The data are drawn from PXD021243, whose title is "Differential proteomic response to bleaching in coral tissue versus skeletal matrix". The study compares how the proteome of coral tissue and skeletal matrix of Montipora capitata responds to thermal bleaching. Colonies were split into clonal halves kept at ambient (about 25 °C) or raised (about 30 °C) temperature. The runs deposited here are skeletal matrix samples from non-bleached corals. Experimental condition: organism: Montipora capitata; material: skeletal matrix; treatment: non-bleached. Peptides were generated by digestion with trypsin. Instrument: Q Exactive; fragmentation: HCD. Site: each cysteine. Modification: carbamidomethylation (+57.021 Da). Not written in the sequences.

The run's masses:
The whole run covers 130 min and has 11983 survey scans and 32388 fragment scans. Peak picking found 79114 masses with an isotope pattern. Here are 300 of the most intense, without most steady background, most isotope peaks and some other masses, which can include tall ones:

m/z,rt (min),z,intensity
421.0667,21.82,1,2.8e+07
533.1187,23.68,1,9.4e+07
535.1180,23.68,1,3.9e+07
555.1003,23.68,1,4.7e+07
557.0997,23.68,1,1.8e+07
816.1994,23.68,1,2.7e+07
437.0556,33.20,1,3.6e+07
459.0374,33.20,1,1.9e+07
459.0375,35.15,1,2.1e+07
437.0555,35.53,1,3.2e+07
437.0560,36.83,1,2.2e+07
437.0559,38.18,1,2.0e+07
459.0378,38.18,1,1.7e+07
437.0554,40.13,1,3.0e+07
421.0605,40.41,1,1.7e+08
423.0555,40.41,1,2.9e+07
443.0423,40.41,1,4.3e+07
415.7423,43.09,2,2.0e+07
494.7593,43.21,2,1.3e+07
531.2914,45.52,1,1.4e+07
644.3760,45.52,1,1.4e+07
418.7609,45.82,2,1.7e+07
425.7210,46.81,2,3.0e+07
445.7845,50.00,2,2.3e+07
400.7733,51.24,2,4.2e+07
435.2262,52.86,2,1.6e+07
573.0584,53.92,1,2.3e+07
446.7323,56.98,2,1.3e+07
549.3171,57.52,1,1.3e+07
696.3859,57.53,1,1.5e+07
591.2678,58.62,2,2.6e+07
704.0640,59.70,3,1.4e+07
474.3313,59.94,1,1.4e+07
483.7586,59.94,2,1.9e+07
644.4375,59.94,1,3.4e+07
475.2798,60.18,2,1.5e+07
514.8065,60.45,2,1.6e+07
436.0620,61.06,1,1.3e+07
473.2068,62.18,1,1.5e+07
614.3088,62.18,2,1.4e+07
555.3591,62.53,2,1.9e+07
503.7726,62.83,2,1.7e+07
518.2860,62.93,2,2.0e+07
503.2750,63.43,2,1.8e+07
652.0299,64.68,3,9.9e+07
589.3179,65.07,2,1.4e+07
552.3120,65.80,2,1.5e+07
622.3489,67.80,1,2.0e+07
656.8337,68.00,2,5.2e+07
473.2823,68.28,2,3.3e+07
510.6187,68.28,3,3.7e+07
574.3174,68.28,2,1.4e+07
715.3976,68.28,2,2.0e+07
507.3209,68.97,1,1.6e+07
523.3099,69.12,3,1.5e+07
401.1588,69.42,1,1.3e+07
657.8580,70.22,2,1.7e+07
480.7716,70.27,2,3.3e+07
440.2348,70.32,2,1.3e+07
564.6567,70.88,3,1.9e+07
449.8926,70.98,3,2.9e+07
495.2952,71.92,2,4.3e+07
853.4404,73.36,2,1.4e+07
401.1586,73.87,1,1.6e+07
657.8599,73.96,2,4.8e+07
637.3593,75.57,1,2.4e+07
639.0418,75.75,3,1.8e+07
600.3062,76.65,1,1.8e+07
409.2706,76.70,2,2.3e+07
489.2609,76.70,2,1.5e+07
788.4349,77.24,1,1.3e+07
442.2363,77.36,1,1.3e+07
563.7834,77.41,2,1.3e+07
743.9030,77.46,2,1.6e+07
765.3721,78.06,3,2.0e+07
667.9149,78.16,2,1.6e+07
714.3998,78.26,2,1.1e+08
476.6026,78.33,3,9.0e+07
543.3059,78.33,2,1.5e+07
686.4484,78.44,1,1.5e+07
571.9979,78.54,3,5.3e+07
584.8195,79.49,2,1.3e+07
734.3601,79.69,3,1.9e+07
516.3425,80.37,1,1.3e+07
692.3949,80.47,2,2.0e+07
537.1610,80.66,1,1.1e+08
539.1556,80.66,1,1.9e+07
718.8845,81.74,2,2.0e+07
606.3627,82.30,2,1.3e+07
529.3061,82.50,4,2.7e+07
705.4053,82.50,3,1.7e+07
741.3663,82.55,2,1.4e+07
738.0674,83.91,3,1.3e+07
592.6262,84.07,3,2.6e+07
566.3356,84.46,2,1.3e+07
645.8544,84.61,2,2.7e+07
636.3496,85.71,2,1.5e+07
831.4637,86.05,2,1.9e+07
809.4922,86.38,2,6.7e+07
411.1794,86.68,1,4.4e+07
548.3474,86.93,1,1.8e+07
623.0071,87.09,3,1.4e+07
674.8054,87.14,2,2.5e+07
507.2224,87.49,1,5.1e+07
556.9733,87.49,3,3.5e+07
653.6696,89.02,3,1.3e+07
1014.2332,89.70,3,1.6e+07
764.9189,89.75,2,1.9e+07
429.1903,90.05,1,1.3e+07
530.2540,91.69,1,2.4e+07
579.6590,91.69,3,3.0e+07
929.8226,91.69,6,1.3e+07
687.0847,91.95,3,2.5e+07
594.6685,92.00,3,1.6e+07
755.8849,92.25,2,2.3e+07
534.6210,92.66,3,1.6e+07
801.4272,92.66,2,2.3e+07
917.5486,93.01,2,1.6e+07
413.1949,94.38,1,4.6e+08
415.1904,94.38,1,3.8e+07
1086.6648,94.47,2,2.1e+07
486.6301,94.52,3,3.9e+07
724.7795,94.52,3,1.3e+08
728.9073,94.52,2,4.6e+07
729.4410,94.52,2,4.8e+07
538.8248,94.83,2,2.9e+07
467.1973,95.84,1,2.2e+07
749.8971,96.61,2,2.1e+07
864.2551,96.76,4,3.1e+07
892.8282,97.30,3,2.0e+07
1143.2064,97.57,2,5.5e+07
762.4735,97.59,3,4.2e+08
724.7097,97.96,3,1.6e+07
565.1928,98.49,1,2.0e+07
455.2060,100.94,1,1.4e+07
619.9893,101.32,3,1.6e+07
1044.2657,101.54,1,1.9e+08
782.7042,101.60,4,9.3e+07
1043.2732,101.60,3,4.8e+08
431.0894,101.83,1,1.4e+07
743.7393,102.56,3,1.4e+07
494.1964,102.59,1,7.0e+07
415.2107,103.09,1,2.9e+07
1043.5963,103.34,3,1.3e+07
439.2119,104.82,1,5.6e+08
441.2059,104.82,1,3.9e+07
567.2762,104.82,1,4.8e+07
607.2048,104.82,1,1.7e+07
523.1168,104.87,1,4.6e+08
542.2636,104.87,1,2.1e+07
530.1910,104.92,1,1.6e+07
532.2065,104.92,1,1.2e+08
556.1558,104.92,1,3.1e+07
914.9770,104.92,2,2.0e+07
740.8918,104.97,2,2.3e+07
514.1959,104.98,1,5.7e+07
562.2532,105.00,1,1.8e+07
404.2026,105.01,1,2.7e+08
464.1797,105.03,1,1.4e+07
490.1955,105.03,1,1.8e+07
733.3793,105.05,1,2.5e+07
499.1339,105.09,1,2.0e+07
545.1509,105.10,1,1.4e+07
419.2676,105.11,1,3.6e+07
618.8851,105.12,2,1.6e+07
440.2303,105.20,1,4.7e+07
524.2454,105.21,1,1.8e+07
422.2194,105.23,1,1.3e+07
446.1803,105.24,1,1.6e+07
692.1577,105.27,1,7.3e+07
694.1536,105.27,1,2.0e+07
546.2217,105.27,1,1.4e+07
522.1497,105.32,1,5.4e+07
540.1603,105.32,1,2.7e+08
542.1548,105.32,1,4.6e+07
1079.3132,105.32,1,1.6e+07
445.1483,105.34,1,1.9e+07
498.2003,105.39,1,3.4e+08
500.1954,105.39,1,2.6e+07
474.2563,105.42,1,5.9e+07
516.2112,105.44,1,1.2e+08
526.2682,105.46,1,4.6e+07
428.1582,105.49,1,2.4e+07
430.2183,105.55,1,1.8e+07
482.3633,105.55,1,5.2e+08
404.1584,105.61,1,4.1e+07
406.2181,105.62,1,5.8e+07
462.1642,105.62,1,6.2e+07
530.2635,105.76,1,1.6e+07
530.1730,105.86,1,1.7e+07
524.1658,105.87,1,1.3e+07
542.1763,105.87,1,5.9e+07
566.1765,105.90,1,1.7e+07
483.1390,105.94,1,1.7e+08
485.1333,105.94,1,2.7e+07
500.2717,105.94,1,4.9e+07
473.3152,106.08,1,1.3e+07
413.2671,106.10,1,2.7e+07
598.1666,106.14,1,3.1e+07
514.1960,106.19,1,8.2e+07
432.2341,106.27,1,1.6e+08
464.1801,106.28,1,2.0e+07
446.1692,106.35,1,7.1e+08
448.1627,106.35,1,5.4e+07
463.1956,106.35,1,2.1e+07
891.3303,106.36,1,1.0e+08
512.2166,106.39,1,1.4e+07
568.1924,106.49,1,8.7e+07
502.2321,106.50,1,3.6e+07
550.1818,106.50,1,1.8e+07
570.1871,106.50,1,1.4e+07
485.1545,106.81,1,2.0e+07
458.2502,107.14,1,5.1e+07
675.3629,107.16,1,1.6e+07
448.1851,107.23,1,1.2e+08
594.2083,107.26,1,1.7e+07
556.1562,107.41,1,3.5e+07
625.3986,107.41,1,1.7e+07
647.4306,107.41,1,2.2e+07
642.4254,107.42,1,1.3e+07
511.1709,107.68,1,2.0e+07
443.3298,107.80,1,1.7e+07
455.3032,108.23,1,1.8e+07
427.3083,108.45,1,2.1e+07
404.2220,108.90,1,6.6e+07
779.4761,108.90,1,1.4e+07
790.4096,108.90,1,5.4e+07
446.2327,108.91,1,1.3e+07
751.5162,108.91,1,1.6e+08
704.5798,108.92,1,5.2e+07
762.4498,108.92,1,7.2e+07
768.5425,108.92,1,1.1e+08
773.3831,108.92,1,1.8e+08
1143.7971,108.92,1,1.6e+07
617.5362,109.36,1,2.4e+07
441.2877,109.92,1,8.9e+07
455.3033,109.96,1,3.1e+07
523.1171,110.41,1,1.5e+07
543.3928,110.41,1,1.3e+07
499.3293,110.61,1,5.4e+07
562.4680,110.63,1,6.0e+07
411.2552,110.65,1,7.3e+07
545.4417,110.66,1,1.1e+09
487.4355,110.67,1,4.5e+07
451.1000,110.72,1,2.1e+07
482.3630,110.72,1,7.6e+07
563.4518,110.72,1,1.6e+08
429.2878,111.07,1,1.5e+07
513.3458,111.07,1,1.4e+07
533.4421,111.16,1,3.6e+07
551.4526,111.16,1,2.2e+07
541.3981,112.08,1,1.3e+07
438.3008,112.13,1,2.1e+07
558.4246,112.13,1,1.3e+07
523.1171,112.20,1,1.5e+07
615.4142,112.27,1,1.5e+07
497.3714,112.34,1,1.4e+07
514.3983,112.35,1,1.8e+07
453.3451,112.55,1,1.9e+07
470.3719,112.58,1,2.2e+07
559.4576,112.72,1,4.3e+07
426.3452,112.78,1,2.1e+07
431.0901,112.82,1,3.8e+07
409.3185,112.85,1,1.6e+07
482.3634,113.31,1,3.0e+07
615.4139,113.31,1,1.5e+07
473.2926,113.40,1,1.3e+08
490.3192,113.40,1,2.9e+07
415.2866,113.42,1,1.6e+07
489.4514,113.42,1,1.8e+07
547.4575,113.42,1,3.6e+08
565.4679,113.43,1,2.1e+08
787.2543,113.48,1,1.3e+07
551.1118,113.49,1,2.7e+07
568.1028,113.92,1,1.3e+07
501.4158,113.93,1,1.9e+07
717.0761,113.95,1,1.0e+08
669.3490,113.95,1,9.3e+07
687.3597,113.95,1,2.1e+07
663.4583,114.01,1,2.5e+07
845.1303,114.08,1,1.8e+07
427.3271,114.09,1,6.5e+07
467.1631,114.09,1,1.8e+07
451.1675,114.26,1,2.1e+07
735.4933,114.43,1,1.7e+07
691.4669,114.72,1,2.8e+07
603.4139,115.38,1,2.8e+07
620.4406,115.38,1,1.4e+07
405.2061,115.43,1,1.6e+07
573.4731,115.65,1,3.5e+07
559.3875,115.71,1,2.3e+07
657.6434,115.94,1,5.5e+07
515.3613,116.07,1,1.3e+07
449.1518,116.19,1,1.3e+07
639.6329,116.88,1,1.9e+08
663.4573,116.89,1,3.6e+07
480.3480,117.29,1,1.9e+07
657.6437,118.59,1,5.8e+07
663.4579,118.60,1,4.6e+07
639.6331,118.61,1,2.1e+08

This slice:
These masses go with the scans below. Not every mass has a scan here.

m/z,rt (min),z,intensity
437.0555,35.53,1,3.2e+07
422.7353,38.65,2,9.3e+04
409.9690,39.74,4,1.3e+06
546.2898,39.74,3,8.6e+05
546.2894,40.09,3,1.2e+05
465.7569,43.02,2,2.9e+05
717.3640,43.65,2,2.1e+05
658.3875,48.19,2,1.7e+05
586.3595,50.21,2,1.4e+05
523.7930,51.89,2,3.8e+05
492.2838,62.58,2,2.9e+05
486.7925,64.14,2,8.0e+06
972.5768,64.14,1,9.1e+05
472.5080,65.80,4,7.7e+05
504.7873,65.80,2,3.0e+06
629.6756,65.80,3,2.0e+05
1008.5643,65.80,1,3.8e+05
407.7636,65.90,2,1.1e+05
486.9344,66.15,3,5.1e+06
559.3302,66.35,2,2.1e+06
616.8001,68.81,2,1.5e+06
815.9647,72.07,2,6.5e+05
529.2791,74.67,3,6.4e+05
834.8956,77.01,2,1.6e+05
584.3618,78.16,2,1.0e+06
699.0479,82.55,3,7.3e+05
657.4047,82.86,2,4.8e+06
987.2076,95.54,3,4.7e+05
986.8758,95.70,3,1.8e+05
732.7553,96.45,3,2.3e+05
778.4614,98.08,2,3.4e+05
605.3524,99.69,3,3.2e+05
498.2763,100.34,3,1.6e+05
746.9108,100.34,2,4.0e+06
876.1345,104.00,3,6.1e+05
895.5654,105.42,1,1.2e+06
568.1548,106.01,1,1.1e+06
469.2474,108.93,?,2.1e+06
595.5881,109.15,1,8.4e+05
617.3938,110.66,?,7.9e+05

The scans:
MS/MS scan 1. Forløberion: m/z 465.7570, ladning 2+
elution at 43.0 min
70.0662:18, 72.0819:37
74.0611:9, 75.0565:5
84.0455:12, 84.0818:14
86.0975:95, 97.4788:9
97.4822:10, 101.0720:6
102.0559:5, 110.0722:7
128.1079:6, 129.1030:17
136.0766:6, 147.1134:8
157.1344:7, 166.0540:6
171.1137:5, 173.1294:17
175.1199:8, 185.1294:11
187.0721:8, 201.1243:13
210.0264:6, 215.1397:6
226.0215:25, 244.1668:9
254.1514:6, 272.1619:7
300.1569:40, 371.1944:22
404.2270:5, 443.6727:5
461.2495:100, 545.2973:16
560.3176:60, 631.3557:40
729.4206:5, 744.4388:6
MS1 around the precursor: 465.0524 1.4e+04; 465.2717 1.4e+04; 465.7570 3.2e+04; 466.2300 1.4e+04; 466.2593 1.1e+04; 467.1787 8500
First choice: ADLAVGAASR
Confidence in the match: high, 99%
Matched peaks: 461.2495 y5, 86.0975 imm L/I, 560.3176 y6, 631.3557 y7, 300.1569 b3, 72.0819 imm V, 371.1944 b4, 185.1294 int LA, 175.1199 y1, 187.0721 b2, 157.1344 int LA-CO, 272.1619 a3, 744.4388 y8, 404.2270 y4, 171.1137 int AV

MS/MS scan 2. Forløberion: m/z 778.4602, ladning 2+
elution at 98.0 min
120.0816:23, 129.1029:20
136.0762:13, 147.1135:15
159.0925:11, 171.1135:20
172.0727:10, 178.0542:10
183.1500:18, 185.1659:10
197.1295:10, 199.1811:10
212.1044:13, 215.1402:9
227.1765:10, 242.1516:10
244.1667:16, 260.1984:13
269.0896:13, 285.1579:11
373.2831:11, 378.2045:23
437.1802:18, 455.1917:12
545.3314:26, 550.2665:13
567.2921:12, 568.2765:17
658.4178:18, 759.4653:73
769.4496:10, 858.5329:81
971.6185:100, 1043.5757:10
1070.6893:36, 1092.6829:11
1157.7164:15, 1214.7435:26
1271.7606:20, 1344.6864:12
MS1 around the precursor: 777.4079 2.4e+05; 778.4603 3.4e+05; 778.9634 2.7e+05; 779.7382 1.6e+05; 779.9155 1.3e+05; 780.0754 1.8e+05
First choice: IGNGGSVLVTIGDLLK
Confidence in the match: high, 99%
Matched peaks: 971.6185 y9, 858.5329 y8, 759.4653 y7, 1070.6893 y10, 1214.7435 y12, 545.3314 y5, 171.1135 b2, 1271.7606 y13, 129.1029 y1-H2O, 658.4178 y6, 568.2765 b7-NH3, 1157.7164 y11, 147.1135 y1, 260.1984 y2, 567.2921 b7-H2O, 285.1579 b3, 373.2831 y3, 769.4496 precursor-H2O++, 197.1295 int TI-H2O, 172.0727 int GN, 199.1811 int LL-CO, 227.1765 int LL, 215.1402 int TI

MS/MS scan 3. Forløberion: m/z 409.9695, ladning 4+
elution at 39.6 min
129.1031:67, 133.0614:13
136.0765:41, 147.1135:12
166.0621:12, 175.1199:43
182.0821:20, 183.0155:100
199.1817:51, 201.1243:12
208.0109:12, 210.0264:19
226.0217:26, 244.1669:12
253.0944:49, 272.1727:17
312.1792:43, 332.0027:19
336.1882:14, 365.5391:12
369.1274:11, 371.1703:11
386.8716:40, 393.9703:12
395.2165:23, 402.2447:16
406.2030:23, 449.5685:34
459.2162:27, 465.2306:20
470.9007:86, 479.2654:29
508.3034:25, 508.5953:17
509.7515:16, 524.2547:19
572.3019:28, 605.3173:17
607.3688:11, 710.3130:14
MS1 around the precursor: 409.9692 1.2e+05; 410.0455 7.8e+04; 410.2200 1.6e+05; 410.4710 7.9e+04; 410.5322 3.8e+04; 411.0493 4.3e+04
First choice: LIHDTKEEVLM[Oxidation]HR
Confidence in the match: high, 99%
Matched peaks: 470.9007 y11+++, 199.1817 a2, 312.1792 y2, 175.1199 y1, 386.8716 y9+++, 479.2654 b4, 572.3019 y4, 459.2162 y3, 508.3034 y4-CH4SO, 395.2165 y3-CH4SO, 465.2306 y7++, 508.5953 y12+++, 336.1882 y5++, 393.9703 precursor-CH4SO++++, 607.3688 y5-CH4SO

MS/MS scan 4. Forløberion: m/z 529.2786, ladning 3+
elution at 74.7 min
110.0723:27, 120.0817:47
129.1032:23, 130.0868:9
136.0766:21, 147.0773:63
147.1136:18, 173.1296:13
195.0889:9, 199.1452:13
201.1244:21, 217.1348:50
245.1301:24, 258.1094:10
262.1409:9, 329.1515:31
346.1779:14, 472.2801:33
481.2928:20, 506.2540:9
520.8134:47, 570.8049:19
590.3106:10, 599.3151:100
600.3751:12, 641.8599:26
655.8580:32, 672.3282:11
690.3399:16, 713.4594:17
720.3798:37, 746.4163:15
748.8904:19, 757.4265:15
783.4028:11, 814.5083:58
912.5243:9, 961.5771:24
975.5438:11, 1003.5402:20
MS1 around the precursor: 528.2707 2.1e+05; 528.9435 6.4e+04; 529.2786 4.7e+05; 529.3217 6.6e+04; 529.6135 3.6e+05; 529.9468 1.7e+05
First choice: WRYPSLSIHGIEGA
Confidence in the match: fairly high, 95%
Matched peaks: 599.3151 b10++, 147.0773 y2, 720.3798 b12++, 655.8580 b11++, 110.0723 imm H, 136.0766 imm Y, 201.1244 int SL, 1003.5402 b8, 570.8049 b9++, 748.8904 b13++, 690.3399 b5, 173.1296 int SL-CO, 783.4028 y8, 975.5438 a8, 672.3282 b5-H2O, 258.1094 y3-H2O, 590.3106 b10-H2O++, 195.0889 int HG, 506.2540 b3

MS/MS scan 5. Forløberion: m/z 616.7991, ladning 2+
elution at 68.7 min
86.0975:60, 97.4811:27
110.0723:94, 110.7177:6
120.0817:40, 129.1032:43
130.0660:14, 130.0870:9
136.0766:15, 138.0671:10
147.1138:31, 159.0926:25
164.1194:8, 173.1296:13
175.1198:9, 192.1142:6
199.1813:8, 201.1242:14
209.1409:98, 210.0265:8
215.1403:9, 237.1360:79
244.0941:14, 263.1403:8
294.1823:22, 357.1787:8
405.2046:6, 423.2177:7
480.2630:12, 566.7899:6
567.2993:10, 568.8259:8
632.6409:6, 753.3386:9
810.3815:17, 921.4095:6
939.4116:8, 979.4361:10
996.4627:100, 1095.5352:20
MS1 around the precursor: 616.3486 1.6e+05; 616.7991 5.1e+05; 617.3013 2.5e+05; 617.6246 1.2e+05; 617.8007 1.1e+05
First choice: HVWNESWFK
Confidence in the match: high, 99%
Matched peaks: 996.4627 y7, 209.1409 a2, 110.0723 imm H, 237.1360 b2, 129.1032 y1-H2O, 120.0817 imm F, 147.1138 y1, 159.0926 imm W, 294.1823 y2, 1095.5352 y8, 810.3815 y6, 244.0941 int NE, 480.2630 y3, 567.2993 y4, 979.4361 y7-NH3, 753.3386 b6, 130.0870 y1-NH3, 939.4116 b7, 423.2177 b3, 921.4095 b7-H2O, 405.2046 b3-H2O

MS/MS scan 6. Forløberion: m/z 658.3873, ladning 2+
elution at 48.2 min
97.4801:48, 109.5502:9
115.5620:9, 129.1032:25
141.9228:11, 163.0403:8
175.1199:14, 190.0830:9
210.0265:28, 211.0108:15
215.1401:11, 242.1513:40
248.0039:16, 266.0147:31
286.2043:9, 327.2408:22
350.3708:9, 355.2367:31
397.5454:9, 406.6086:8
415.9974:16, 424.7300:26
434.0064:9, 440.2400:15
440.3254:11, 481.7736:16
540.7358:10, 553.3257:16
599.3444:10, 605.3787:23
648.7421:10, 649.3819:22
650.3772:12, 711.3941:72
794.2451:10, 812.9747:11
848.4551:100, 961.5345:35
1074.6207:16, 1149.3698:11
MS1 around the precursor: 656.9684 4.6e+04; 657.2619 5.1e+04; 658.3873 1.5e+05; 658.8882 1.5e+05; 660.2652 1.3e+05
First choice: AGILLHSAIHGAR
Confidence in the match: high, 99%
Matched peaks: 848.4551 y8, 711.3941 y7, 242.1513 b3, 961.5345 y9, 355.2367 b4, 424.7300 y8++, 605.3787 b6, 649.3819 precursor-H2O++, 327.2408 a4, 1074.6207 y10, 553.3257 y5, 440.2400 y4, 175.1199 y1

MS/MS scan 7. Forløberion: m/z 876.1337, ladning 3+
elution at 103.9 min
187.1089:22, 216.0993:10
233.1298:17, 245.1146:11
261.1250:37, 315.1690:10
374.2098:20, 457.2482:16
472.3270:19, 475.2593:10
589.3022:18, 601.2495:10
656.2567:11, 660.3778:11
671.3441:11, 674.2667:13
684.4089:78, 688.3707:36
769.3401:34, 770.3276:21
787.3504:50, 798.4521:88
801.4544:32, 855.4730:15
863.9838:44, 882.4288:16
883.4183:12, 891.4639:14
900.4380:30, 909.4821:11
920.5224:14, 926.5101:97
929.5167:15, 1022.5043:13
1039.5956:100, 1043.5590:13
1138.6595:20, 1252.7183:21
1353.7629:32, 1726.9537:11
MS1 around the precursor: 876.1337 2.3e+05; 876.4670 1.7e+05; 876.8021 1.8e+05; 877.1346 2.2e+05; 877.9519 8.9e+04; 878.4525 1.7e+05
First choice: SVEEDNIIPYITNVLQNPDLALR
Confidence in the match: high, 99%
Matched peaks: 1039.5956 y9, 926.5101 y8, 798.4521 y7, 684.4089 y6, 787.3504 b7, 863.9838 y15++, 261.1250 int PY, 688.3707 int PYITNV, 769.3401 b7-H2O, 1353.7629 y12, 900.4380 b8, 187.1089 b2, 770.3276 b7-NH3, 1252.7183 y11, 374.2098 int IPY, 1138.6595 y10, 472.3270 y4, 589.3022 int PYITN, 233.1298 int PY-CO, 882.4288 b8-H2O, 855.4730 y15-NH3++, 920.5224 y16++, 674.2667 b6, 909.4821 y8-NH3, 656.2567 b6-H2O, 1726.9537 y15, 475.2593 int PYIT, 315.1690 int TNV, 216.0993 int TN

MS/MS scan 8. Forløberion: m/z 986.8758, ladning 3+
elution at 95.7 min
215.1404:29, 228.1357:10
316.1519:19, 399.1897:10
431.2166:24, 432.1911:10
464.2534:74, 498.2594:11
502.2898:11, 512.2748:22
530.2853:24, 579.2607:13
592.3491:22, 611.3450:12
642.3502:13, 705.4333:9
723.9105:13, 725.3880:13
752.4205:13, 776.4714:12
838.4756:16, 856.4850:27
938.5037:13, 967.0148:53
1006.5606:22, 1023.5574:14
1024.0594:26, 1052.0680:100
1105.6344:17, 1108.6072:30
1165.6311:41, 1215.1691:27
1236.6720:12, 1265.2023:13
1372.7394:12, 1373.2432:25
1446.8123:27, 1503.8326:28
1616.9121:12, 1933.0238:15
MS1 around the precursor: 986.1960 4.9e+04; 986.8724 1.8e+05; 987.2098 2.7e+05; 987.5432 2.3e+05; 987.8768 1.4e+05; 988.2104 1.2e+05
First choice: VITDVVNIGIGGSDLGPLMVTEALKPYGK with an M+2 precursor
Confidence in the match: medium, 80%
Alternatives: VITDVVN[Deamidated]IGIGGSDLGPLMVTEALKPYGK with an M+1 precursor [very low, 5%]
The 1 Da shift has two readings: isotope or deamidation.
Matched peaks for the first candidate: 1052.0680 y21++, 464.2534 y4, 967.0148 y19++, 1165.6311 y23++, 1108.6072 y22++, 215.1404 int IT, 1503.8326 y14, 1446.8123 y13, 1215.1691 y24++, 1024.0594 y20++ M+1, 1373.2432 y27++ M+1, 1006.5606 y9, 592.3491 y5, 316.1519 int TDV, 1105.6344 y10, 1933.0238 y19, 1023.5574 y20++, 938.5037 y18++, 723.9105 y13++, 752.4205 y14++, 776.4714 y7, 1236.6720 y11, 1372.7394 y27++, 1616.9121 y15, 228.1357 int NI, 705.4333 y6

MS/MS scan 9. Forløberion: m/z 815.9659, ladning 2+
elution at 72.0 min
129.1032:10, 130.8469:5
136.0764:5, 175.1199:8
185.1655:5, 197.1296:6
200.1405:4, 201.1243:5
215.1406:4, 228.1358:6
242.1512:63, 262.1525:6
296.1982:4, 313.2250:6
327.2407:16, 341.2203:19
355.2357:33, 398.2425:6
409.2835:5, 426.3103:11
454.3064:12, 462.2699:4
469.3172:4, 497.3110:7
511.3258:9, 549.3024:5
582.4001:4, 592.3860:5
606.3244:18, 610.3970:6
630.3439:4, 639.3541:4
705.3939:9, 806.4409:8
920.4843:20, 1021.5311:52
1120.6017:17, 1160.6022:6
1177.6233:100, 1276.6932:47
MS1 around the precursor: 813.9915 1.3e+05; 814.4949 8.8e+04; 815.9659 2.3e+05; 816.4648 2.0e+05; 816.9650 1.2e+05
First choice: GALIVGVTNTVGSSISR
Confidence in the match: high, 99%
Matched peaks: 1177.6233 y12, 242.1512 b3, 1021.5311 y10, 1276.6932 y13, 355.2357 b4, 920.4843 y9, 606.3244 y6, 1120.6017 y11, 327.2407 a4, 454.3064 b5, 426.3103 a5, 511.3258 b6, 705.3939 y7, 175.1199 y1, 806.4409 y8, 262.1525 y2, 1160.6022 y12-NH3, 610.3970 b7, 201.1243 int VT, 592.3860 b7-H2O, 549.3024 y5, 582.4001 a7, 462.2699 y4

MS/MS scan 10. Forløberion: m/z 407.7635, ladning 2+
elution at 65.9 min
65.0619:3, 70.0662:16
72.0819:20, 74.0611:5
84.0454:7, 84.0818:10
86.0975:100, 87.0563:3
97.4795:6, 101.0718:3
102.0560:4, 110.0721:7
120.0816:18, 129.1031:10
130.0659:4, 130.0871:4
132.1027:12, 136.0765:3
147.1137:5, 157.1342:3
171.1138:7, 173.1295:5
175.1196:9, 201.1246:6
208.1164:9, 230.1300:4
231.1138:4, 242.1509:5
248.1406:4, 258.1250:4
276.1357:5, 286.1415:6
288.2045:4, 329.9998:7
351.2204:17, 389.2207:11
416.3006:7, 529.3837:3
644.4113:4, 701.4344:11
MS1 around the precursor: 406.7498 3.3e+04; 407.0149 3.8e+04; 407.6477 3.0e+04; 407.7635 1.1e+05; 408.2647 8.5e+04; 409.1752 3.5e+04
First choice: GIDLLRK
Confidence in the match: very low, 25%
Alternatives: AVDLIRK [very low, 15%]; VADLLRK [very low, 10%]
Another sequence also explains some of the peaks.
Matched peaks for the first candidate: 86.0975 imm L/I, 129.1031 y1-H2O, 84.0818 imm K-NH3, 416.3006 y3, 171.1138 b2, 286.1415 b3, 147.1137 y1, 644.4113 y5, 130.0871 y1-NH3, 529.3837 y4

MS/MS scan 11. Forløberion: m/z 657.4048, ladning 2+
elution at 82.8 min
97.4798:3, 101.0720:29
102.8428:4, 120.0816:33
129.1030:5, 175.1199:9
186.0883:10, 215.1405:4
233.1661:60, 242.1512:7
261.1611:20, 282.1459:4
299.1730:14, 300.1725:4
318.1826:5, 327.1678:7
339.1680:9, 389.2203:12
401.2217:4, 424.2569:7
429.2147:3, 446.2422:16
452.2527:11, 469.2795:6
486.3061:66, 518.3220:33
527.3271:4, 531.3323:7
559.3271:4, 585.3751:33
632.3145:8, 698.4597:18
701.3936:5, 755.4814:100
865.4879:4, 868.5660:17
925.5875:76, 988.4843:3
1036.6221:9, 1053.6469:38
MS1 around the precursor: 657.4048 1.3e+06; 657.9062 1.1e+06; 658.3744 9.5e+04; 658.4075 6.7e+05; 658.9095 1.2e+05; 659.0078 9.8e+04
First choice: FIQGLGLVPTLR
Confidence in the match: high, 99%
Matched peaks: 755.4814 y7, 925.5875 y9, 486.3061 y4, 233.1661 a2, 1053.6469 y10, 585.3751 y5, 120.0816 imm F, 518.3220 y10-H2O++, 101.0720 imm Q, 261.1611 b2, 698.4597 y6, 868.5660 y8, 446.2422 b4, 299.1730 int IQG, 389.2203 b3, 186.0883 int QG, 175.1199 y1, 1036.6221 y10-NH3, 531.3323 a5, 242.1512 int IQ, 469.2795 y4-NH3, 527.3271 y10++, 559.3271 b5, 215.1405 int TL, 429.2147 b4-NH3

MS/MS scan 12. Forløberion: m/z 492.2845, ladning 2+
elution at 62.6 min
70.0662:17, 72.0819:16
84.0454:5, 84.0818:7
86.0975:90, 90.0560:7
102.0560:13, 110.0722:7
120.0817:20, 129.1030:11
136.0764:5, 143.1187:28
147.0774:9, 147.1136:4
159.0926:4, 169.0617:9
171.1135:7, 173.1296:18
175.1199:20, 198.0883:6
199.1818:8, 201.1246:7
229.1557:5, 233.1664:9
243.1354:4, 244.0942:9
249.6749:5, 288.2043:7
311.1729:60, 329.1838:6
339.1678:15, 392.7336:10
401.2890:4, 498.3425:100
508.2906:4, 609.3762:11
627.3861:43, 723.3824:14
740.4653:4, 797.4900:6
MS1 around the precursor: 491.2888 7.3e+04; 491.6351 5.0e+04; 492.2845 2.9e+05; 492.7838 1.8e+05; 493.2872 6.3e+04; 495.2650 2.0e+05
First choice: EGGIEPLIR
Confidence in the match: high, 99%
Matched peaks: 498.3425 y4, 86.0975 imm L/I, 627.3861 y5, 143.1187 int GI-CO, 175.1199 y1, 70.0662 imm P, 339.1678 b4-H2O, 102.0560 a1, 609.3762 y5-H2O, 244.0942 b3, 169.0617 b2-H2O, 288.2043 y2, 171.1135 int GI, 797.4900 y7, 84.0454 imm E-H2O, 249.6749 y4++, 740.4653 y6, 401.2890 y3, 243.1354 int IE

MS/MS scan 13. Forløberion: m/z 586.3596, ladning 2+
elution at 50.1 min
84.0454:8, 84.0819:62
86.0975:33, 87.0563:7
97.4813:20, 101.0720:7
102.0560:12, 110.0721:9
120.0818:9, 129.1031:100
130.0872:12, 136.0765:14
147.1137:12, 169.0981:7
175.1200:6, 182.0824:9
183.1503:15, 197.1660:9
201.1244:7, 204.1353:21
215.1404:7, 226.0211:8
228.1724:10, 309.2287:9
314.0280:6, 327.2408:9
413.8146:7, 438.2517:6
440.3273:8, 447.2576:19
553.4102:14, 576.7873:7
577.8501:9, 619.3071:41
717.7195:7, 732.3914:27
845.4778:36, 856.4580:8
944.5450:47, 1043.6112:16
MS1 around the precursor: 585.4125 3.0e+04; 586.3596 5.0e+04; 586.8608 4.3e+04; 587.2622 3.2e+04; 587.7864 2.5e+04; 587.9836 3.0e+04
First choice: KVVLIGDSGVGK
Confidence in the match: high, 99%
Matched peaks: 129.1031 y1-H2O, 84.0819 imm K-NH3, 944.5450 y10, 619.3071 y7, 845.4778 y9, 86.0975 imm L/I, 732.3914 y8, 204.1353 y2, 447.2576 y5, 1043.6112 y11, 553.4102 b5, 147.1137 y1, 130.0872 y1-NH3, 228.1724 b2, 309.2287 b3-H2O, 577.8501 precursor-NH3++, 327.2408 b3, 440.3273 b4

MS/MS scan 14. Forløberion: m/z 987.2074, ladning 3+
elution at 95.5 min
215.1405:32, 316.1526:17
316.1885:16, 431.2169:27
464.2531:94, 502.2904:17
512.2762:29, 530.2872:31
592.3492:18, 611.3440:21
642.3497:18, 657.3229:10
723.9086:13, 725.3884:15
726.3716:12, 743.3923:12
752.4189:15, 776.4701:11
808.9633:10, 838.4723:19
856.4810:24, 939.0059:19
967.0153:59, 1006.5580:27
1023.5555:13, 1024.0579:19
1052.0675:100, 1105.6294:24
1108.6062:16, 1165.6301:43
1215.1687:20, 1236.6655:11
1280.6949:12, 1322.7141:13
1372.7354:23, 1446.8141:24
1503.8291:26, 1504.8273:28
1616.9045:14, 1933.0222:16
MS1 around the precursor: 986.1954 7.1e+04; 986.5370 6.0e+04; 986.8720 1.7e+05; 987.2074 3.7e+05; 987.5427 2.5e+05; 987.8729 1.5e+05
First choice: VITDVVNIGIGGSDLGPLMVTEALKPYGK with an M+3 precursor
Confidence in the match: fairly high, 85%
Matched peaks: 1052.0675 y21++, 464.2531 y4, 967.0153 y19++, 1165.6301 y23++, 215.1405 int IT, 1504.8273 y14 M+1, 1006.5580 y9, 1503.8291 y14, 1446.8141 y13, 1105.6294 y10, 1372.7354 y27++, 1215.1687 y24++, 1024.0579 y20++ M+1, 592.3492 y5, 316.1526 int TDV, 1108.6062 y22++, 1933.0222 y19, 752.4189 y14++, 1616.9045 y15, 1023.5555 y20++, 1322.7141 b14-H2O, 723.9086 y13++, 776.4701 y7, 1236.6655 y11, 808.9633 y15++

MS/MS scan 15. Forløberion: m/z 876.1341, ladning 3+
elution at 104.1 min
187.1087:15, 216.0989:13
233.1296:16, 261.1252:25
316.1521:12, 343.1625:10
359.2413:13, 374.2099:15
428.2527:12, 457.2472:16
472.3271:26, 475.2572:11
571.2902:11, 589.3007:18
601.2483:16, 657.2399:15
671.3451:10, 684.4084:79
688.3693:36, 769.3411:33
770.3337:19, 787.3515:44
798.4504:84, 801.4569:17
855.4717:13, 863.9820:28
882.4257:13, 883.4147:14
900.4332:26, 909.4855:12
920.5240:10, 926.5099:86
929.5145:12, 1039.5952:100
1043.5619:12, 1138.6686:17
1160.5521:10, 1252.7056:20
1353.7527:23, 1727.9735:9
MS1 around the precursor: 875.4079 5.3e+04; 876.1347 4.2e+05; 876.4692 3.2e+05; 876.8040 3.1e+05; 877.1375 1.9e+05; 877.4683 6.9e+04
The same precursor as scan 7 and at about the same time. The peaks in common include scan 7's y7, y8, y9, y10, y11, y12, y15++ and y16++.
First choice: SVEEDNIIPYITNVLQNPDLALR
Confidence in the match: high, 99%
Matched peaks: 1039.5952 y9, 926.5099 y8, 798.4504 y7, 684.4084 y6, 787.3515 b7, 688.3693 int PYITNV, 769.3411 b7-H2O, 863.9820 y15++, 472.3271 y4, 900.4332 b8, 261.1252 int PY, 1353.7527 y12, 1252.7056 y11, 589.3007 int PYITN, 1138.6686 y10, 233.1296 int PY-CO, 187.1087 b2, 657.2399 b6-NH3, 374.2099 int IPY, 883.4147 b8-NH3, 359.2413 y3, 216.0989 int TN, 882.4257 b8-H2O, 855.4717 y15-NH3++, 316.1521 b3, 428.2527 int ITNV, 909.4855 y8-NH3, 475.2572 int PYIT, 1160.5521 b10, 920.5240 y16++, 343.1625 int DNI

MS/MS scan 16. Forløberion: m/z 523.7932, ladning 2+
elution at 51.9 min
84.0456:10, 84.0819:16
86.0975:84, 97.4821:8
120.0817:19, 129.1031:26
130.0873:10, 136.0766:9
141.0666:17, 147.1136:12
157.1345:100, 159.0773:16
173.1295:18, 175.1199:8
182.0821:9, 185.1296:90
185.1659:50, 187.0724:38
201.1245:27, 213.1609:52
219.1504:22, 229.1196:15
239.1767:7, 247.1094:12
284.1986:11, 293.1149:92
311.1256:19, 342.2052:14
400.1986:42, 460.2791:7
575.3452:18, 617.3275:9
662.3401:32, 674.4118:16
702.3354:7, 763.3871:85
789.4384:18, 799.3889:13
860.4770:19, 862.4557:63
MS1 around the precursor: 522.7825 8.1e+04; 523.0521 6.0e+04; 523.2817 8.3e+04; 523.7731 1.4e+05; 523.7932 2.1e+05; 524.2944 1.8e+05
First choice: ALVTSDELAK
Confidence in the match: high, 99%
Matched peaks: 157.1345 a2, 185.1296 b2, 763.3871 y7, 86.0975 imm L/I, 862.4557 y8, 213.1609 int LV, 185.1659 int LV-CO, 662.3401 y6, 201.1245 y2-NH3, 129.1031 y1-H2O, 84.0819 imm K-NH3, 147.1136 y1, 284.1986 b3, 130.0873 y1-NH3, 84.0456 imm E-H2O, 460.2791 y4

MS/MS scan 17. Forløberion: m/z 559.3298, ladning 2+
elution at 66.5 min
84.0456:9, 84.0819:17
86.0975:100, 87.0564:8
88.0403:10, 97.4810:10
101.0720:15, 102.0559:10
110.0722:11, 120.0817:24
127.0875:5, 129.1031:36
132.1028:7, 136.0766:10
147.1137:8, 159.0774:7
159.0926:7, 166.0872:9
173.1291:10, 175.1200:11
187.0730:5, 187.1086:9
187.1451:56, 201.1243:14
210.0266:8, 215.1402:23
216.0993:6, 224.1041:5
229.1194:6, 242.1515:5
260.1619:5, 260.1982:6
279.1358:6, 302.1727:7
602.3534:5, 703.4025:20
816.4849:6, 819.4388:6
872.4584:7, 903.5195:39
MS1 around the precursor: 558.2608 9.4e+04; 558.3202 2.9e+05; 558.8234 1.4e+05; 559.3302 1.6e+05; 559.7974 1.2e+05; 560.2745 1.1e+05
First choice: TLSITVENLK
Confidence in the match: high, 99%
Matched peaks: 86.0975 imm L/I, 187.1451 a2, 903.5195 y8, 129.1031 y1-H2O, 215.1402 b2, 703.4025 y6, 84.0819 imm K-NH3, 201.1243 int LS, 102.0559 imm E, 173.1291 int LS-CO, 84.0456 imm E-H2O, 147.1137 y1, 87.0564 imm N, 302.1727 b3, 229.1194 int VE, 260.1982 y2, 816.4849 y7, 602.3534 y5

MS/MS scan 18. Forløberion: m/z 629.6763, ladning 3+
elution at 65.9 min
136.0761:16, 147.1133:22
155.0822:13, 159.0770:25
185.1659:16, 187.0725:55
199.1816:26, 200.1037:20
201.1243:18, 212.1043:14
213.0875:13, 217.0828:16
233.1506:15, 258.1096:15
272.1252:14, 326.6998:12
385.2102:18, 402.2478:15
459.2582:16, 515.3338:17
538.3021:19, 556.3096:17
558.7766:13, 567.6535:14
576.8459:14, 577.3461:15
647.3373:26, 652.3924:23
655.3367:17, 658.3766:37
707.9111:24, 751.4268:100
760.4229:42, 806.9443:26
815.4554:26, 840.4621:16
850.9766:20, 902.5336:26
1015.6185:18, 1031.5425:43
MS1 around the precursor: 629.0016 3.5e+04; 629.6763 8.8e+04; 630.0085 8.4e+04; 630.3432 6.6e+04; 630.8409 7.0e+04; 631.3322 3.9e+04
First choice: DAAQSVYHLHIHILGGR
Confidence in the match: high, 99%
Matched peaks: 751.4268 y13++, 187.0725 b2, 658.3766 y11++, 902.5336 y8, 806.9443 y14-NH3++, 815.4554 y14++, 159.0770 a2, 707.9111 y12++, 652.3924 y6, 850.9766 y15++, 200.1037 int AQ, 1015.6185 y9, 515.3338 y5, 136.0761 imm Y, 258.1096 b3, 577.3461 y10++ M+1, 402.2478 y4, 576.8459 y10++, 567.6535 y15+++, 326.6998 y6++

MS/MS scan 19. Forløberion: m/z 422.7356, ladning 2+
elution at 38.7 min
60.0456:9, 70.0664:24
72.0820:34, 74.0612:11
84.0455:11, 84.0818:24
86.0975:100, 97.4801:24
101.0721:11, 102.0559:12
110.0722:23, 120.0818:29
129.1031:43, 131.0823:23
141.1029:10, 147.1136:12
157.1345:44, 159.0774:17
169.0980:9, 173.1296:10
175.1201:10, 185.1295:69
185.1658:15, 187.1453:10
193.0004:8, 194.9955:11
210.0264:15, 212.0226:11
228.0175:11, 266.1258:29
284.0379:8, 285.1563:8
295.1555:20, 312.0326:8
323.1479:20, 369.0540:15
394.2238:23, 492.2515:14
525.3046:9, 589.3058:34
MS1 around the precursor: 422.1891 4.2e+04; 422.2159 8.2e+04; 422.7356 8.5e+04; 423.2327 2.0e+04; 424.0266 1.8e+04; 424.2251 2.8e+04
First choice: ALAPPTM[Oxidation]K
Confidence in the match: high, 98%
Matched peaks: 86.0975 imm L/I, 185.1295 b2, 157.1345 a2, 129.1031 y1-H2O, 589.3058 y5, 84.0818 imm K-NH3, 70.0664 imm P, 295.1555 y5++, 492.2515 y4, 147.1136 y1, 74.0612 imm T, 525.3046 y5-CH4SO

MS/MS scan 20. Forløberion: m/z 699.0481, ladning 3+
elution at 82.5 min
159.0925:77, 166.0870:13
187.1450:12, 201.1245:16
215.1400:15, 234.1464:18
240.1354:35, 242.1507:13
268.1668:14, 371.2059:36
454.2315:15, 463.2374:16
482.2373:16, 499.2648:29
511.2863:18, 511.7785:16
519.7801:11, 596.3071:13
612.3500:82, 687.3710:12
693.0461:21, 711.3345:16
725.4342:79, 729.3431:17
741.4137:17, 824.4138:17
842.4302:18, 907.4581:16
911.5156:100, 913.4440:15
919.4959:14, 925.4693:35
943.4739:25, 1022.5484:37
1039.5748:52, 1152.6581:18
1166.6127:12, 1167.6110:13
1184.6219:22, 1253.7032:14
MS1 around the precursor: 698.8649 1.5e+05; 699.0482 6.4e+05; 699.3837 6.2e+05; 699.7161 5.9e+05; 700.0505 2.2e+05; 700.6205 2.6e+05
First choice: EKENIDITLQWLIQHSK
Confidence in the match: high, 99%
Matched peaks: 911.5156 y7, 612.3500 y5, 725.4342 y6, 159.0925 imm W, 1039.5748 y8, 1022.5484 y8-NH3, 371.2059 y3, 240.1354 b2-H2O, 925.4693 b8-H2O, 499.2648 y4, 943.4739 b8, 1184.6219 b10, 693.0461 precursor-H2O+++, 511.2863 y8-H2O++, 1152.6581 y9, 842.4302 b7, 234.1464 y2, 824.4138 b7-H2O, 741.4137 y12++, 729.3431 b6, 511.7785 y8-NH3++, 711.3345 b6-H2O, 463.2374 b8-H2O++, 482.2373 y4-NH3, 215.1400 int IT, 1253.7032 y10, 919.4959 y15++, 596.3071 b5-H2O, 1167.6110 b10-H2O M+1, 242.1507 int LQ, 1166.6127 b10-H2O, 187.1450 int IT-CO, 519.7801 b9-H2O++

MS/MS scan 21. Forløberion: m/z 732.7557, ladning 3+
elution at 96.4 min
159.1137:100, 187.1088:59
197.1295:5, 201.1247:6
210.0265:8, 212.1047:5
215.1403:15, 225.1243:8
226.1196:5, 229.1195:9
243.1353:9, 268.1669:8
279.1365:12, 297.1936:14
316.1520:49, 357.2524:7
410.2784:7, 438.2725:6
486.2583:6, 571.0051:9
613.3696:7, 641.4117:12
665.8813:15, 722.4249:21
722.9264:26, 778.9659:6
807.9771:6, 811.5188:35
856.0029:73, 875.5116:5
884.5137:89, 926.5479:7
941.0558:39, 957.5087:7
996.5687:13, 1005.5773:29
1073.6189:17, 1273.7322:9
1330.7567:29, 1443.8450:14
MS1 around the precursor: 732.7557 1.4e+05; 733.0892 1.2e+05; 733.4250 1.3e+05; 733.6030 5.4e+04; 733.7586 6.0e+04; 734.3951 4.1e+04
First choice: SVELGPGILGSIFDGIQRPLK
Confidence in the match: high, 99%
Matched peaks: 159.1137 a2, 884.5137 y17++, 856.0029 y16++, 187.1088 b2, 316.1520 b3, 941.0558 y18++, 811.5188 y7, 1330.7567 y12, 1005.5773 y19++, 722.9264 y13++ M+1, 722.4249 y13++, 1073.6189 y9, 215.1403 int EL-CO, 665.8813 y12++, 1443.8450 y13, 996.5687 y19-H2O++, 641.4117 y5, 229.1195 int VE, 243.1353 int EL, 1273.7322 y11, 268.1669 int LGP, 225.1243 int EL-H2O, 926.5479 y8, 357.2524 y3, 438.2725 int PGILG, 778.9659 y14++, 486.2583 b5, 201.1247 int SI, 212.1047 int GPG, 875.5116 y17-H2O++

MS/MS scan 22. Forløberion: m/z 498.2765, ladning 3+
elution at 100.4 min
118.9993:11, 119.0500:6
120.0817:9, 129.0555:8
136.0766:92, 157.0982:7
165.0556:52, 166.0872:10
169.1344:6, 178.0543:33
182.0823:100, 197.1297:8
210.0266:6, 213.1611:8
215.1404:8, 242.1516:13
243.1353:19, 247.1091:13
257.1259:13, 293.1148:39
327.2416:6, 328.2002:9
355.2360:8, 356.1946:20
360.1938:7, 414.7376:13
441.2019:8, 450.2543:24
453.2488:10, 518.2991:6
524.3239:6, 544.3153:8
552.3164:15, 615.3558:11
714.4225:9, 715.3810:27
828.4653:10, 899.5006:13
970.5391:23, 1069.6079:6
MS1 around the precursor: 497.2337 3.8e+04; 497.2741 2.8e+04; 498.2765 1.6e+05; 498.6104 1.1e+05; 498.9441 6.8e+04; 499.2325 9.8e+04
First choice: VGAGAPVYLAAVLEY
Confidence in the match: high, 99%
Matched peaks: 182.0823 y1, 136.0766 imm Y, 293.1148 y2-H2O, 715.3810 b8, 970.5391 b11, 356.1946 b5, 243.1353 int LE, 552.3164 b7, 899.5006 b10, 257.1259 int GAGA, 242.1516 int AAV, 615.3558 int PVYLAA, 453.2488 b6, 828.4653 b9, 328.2002 a5, 355.2360 int LAAV, 197.1297 int PV, 544.3153 int PVYLA, 215.1404 int LE-CO, 213.1611 int VL, 157.0982 b2, 360.1938 int PVY, 524.3239 a7, 1069.6079 b12, 169.1344 int PV-CO

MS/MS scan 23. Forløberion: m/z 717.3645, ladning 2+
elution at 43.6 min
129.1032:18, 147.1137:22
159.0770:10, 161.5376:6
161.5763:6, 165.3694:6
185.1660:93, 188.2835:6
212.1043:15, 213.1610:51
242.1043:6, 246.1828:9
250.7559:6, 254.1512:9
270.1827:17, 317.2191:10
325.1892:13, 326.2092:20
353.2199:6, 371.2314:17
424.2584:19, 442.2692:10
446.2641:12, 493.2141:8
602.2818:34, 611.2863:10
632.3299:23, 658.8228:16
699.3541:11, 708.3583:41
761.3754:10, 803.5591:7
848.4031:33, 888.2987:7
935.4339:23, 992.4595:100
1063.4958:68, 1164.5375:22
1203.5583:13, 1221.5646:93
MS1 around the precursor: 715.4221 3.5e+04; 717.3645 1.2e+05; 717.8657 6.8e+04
First choice: VIGTAGTSEGEN[Deamidated]AVK
Confidence in the match: fairly high, 90%
Matched peaks: 992.4595 y10, 185.1660 a2, 1221.5646 y13, 1063.4958 y11, 213.1610 b2, 708.3583 precursor-H2O++, 602.2818 y13-H2O++, 935.4339 y9, 1164.5375 y12, 147.1137 y1, 424.2584 b5-H2O, 129.1032 y1-H2O, 270.1827 b3, 371.2314 b4, 658.8228 y14-H2O++, 1203.5583 y13-H2O, 159.0770 int GT, 317.2191 y3, 611.2863 y13++, 442.2692 b5, 246.1828 y2, 353.2199 b4-H2O

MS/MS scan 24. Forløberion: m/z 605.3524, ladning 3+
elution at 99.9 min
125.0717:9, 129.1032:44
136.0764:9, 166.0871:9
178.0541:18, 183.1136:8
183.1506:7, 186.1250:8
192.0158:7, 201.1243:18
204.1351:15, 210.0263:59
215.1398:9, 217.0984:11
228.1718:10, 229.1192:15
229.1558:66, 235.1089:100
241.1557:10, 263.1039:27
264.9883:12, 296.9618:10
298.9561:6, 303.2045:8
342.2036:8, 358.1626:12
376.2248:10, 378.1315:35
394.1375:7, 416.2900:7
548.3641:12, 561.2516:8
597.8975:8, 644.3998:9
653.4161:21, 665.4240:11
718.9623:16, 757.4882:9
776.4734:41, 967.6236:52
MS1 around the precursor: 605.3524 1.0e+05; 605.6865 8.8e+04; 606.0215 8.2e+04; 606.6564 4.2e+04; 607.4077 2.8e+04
First choice: DFDIEVKPILEVLVGK
Confidence in the match: high, 99%
Matched peaks: 235.1089 a2, 967.6236 y9, 129.1032 y1-H2O, 776.4734 y14++, 378.1315 b3, 263.1039 b2, 653.4161 y12-H2O++, 201.1243 int DI-CO, 718.9623 y13++, 204.1351 y2, 229.1192 int DI, 358.1626 int DIE, 548.3641 y10++, 665.4240 int PILEVL, 228.1718 int VK, 757.4882 y7, 644.3998 y6, 303.2045 y3, 597.8975 y11++, 186.1250 y2-H2O, 342.2036 int IEV, 416.2900 y4

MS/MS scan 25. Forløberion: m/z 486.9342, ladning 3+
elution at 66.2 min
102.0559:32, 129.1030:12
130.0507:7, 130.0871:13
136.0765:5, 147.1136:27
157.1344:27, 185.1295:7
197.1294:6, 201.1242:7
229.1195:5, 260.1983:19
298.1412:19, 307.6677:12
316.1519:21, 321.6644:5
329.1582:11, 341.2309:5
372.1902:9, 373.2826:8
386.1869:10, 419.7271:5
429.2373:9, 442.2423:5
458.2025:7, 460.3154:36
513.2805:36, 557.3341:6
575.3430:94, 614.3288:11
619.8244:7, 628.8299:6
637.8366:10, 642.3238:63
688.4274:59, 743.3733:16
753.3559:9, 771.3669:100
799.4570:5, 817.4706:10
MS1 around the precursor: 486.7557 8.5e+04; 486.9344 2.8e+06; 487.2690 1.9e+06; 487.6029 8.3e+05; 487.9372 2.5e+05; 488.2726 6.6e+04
First choice: no peptide assigned

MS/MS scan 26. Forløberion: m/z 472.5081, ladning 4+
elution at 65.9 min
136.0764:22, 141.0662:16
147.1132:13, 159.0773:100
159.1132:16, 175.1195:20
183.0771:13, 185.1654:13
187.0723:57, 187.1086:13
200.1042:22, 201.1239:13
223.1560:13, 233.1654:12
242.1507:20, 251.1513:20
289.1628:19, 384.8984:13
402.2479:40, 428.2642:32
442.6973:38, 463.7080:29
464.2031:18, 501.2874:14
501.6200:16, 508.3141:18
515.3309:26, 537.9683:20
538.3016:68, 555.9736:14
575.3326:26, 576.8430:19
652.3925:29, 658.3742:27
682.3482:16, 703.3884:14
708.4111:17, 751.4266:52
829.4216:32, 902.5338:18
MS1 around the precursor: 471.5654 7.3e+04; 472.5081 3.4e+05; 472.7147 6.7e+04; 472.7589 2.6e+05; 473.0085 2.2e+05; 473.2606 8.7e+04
The same neutral mass as scan 18, in a different charge state and at about the same time. The peaks in common include scan 18's b2, y4, y5, y6, y8, y10++, y11++ and y13++.
First choice: DAAQSVYHLHIHILGGR
Confidence in the match: high, 99%
Matched peaks: 159.0773 a2, 187.0723 b2, 751.4266 y13++, 402.2479 y4, 652.3925 y6, 658.3742 y11++, 515.3309 y5, 200.1042 int AQ, 136.0764 imm Y, 175.1195 y1, 251.1513 int HL, 289.1628 y3, 576.8430 y10++, 508.3141 y9++, 902.5338 y8, 159.1132 int SV-CO, 501.6200 y13+++ M+1, 501.2874 y13+++, 223.1560 int HL-CO, 384.8984 y10+++, 187.1086 int SV

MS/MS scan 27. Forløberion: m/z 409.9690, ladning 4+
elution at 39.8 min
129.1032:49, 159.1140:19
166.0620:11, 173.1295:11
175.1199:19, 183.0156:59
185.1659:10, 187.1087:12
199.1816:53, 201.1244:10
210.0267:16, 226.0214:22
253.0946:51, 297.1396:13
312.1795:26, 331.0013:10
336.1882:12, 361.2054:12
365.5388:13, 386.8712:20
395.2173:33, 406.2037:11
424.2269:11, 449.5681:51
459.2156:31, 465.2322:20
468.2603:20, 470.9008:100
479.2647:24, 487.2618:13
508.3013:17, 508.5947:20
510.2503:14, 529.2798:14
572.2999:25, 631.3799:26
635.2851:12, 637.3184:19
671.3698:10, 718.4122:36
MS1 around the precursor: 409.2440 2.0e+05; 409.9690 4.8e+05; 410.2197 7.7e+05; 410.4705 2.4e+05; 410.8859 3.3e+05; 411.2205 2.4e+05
Same precursor as scan 3 and at about the same time. The peaks in common include that scan's y2, y3, y4, y5++, y7++, y9+++, y11+++ and y12+++.
First choice: LIHDTKEEVLM[Oxidation]HR
Confidence in the match: high, 99%
Matched peaks: 470.9008 y11+++, 199.1816 a2, 253.0946 int HD, 395.2173 y3-CH4SO, 459.2156 y3, 312.1795 y2, 572.2999 y4, 479.2647 b4, 465.2322 y7++, 386.8712 y9+++, 508.5947 y12+++, 175.1199 y1, 637.3184 y10++, 508.3013 y4-CH4SO, 529.2798 y8++, 336.1882 y5++, 671.3698 y5

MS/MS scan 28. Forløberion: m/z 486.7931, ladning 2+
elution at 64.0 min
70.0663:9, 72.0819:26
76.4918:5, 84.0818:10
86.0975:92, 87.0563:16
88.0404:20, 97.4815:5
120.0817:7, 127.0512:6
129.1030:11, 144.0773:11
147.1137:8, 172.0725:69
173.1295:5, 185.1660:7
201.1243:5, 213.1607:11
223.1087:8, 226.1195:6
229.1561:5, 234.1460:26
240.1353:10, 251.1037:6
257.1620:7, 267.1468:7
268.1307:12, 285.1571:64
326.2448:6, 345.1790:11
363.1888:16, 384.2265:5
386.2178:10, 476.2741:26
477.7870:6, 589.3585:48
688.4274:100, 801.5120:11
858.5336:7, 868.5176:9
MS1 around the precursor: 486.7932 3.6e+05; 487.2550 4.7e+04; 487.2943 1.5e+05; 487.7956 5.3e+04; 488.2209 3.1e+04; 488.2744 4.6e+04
First choice: NGIVLEISK
Confidence in the match: fairly high, 85%
Alternatives: NGIVLIESK [very low, 15%]
Two adjacent residues could be the other way round.
Matched peaks for the first candidate: 688.4274 y6, 86.0975 imm L/I, 172.0725 b2, 285.1571 b3, 589.3585 y5, 234.1460 y2, 476.2741 y4, 72.0819 imm V, 87.0563 a1, 268.1307 b3-NH3, 213.1607 int IV, 129.1030 y1-H2O, 144.0773 a2, 801.5120 y7, 84.0818 imm K-NH3, 147.1137 y1, 185.1660 int IV-CO, 257.1620 a3, 267.1468 b3-H2O, 858.5336 y8, 477.7870 precursor-H2O++, 326.2448 int IVL, 384.2265 b4, 173.1295 int IS-CO, 201.1243 int IS

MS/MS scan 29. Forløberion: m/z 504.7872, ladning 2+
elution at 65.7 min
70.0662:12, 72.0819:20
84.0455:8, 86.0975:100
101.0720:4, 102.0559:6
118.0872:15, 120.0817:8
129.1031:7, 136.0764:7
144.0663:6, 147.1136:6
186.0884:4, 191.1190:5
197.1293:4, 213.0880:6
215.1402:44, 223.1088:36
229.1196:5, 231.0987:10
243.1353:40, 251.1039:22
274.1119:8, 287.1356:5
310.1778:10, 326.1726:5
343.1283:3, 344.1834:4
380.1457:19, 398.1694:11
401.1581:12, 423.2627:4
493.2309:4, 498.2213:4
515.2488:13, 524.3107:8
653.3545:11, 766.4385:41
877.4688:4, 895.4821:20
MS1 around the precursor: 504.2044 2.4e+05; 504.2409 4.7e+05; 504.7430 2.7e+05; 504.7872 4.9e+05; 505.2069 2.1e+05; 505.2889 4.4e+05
First choice: IEIETLYK
Confidence in the match: high, 99%
Matched peaks: 86.0975 imm L/I, 215.1402 a2, 766.4385 y6, 243.1353 b2, 895.4821 y7, 653.3545 y5, 310.1778 y2, 231.0987 int ET, 84.0455 imm E-H2O, 524.3107 y4, 129.1031 y1-H2O, 136.0764 imm Y, 147.1136 y1, 102.0559 imm E, 213.0880 int ET-H2O, 326.1726 int IET-H2O, 344.1834 int IET, 423.2627 y3, 877.4688 y7-H2O

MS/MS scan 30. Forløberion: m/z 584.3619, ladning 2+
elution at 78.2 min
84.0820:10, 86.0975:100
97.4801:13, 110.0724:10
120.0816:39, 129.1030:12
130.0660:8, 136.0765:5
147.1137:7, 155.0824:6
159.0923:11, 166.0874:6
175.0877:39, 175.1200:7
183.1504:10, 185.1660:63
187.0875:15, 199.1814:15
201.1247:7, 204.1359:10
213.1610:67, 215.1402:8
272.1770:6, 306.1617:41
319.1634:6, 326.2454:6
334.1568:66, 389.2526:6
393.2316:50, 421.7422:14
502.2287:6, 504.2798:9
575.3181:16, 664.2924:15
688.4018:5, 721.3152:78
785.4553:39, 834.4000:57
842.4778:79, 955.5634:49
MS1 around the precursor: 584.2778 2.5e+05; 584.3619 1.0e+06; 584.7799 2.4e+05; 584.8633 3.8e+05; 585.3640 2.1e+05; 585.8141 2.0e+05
First choice: VLLGPIADITR
Confidence in the match: high, 99%
Matched peaks: 86.0975 imm L/I, 842.4778 y8, 213.1610 b2, 185.1660 a2, 393.2316 y7++, 955.5634 y9, 785.4553 y7, 575.3181 y5, 421.7422 y8++, 504.2798 y4, 215.1402 int IT, 175.1200 y1, 155.0824 int GP, 326.2454 b3, 389.2526 y3, 688.4018 y6

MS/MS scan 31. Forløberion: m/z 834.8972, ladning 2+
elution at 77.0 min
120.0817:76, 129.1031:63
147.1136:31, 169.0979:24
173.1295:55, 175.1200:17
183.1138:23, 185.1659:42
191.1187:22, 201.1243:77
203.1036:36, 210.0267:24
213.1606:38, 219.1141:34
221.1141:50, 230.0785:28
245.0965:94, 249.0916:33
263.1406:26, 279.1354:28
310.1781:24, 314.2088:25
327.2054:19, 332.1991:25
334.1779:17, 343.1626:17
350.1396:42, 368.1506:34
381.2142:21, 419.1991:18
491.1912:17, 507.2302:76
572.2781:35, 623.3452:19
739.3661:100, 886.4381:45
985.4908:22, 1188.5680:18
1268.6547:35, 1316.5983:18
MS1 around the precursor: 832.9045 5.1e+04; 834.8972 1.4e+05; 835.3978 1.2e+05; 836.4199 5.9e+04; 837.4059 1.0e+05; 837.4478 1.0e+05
First choice: VINDNFGIEEGLM[Oxidation]TT
Confidence in the match: fairly high, 85%
Matched peaks: 120.0817 imm F, 221.1141 y2, 185.1659 a2, 350.1396 y3-H2O, 213.1606 b2, 203.1036 y2-H2O, 368.1506 y3, 310.1781 b3-NH3, 327.2054 b3, 1188.5680 b11, 419.1991 int GLM[Oxidation]T, 491.1912 int NDNF, 343.1626 int IND

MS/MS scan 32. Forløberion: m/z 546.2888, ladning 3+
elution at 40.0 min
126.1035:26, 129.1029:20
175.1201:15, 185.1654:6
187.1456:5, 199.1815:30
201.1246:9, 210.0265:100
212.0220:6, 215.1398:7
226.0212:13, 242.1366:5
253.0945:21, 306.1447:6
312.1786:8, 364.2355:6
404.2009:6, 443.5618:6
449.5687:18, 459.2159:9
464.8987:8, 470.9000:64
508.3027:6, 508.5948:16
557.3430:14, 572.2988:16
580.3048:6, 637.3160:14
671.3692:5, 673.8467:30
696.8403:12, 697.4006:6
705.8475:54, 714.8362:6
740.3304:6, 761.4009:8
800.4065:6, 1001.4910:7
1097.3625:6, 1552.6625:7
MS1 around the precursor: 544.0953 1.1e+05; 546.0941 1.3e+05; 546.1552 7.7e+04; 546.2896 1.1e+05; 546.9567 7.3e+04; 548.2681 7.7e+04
Same neutral mass as scan 27, in a different charge state and at about the same time. Shared peaks include that scan's y1, y2, y3, y4, y5, y10++, y11+++ and y12+++.
First choice: LIHDTKEEVLM[Oxidation]HR
Confidence in the match: high, 99%
Matched peaks: 470.9000 y11+++, 705.8475 y11++, 673.8467 y11-CH4SO++, 199.1815 a2, 508.5948 y12+++, 572.2988 y4, 175.1201 y1, 637.3160 y10++, 696.8403 y11-H2O++, 459.2159 y3, 312.1786 y2, 580.3048 b5, 800.4065 y6, 364.2355 b3, 508.3027 y4-CH4SO, 671.3692 y5

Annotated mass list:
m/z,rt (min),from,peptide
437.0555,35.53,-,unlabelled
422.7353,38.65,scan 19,ALAPPTM[Oxidation]K
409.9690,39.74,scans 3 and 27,LIHDTKEEVLM[Oxidation]HR
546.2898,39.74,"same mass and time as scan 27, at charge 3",LIHDTKEEVLM[Oxidation]HR
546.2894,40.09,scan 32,LIHDTKEEVLM[Oxidation]HR
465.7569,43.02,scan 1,ADLAVGAASR
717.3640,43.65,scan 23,VIGTAGTSEGEN[Deamidated]AVK
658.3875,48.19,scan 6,AGILLHSAIHGAR
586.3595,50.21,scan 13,KVVLIGDSGVGK
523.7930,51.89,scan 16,ALVTSDELAK
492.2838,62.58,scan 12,EGGIEPLIR
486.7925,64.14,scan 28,NGIVLEISK
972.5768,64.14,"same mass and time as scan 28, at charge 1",NGIVLEISK
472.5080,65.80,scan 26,DAAQSVYHLHIHILGGR
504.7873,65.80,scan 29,IEIETLYK
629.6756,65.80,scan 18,DAAQSVYHLHIHILGGR
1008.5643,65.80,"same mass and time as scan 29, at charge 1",IEIETLYK
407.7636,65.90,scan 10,GIDLLRK (only a guess)
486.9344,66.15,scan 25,unlabelled
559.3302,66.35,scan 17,TLSITVENLK
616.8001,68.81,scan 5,HVWNESWFK
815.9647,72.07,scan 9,GALIVGVTNTVGSSISR
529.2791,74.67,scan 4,WRYPSLSIHGIEGA
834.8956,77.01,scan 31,VINDNFGIEEGLM[Oxidation]TT
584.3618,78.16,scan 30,VLLGPIADITR
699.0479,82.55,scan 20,EKENIDITLQWLIQHSK
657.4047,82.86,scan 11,FIQGLGLVPTLR
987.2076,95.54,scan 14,VITDVVNIGIGGSDLGPLMVTEALKPYGK with an M+3 precursor
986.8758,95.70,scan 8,VITDVVNIGIGGSDLGPLMVTEALKPYGK with an M+2 precursor (uncertain)
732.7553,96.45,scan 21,SVELGPGILGSIFDGIQRPLK
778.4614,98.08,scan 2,IGNGGSVLVTIGDLLK
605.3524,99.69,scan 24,DFDIEVKPILEVLVGK
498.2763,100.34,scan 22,VGAGAPVYLAAVLEY
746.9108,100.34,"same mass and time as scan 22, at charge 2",VGAGAPVYLAAVLEY
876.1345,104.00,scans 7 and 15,SVEEDNIIPYITNVLQNPDLALR
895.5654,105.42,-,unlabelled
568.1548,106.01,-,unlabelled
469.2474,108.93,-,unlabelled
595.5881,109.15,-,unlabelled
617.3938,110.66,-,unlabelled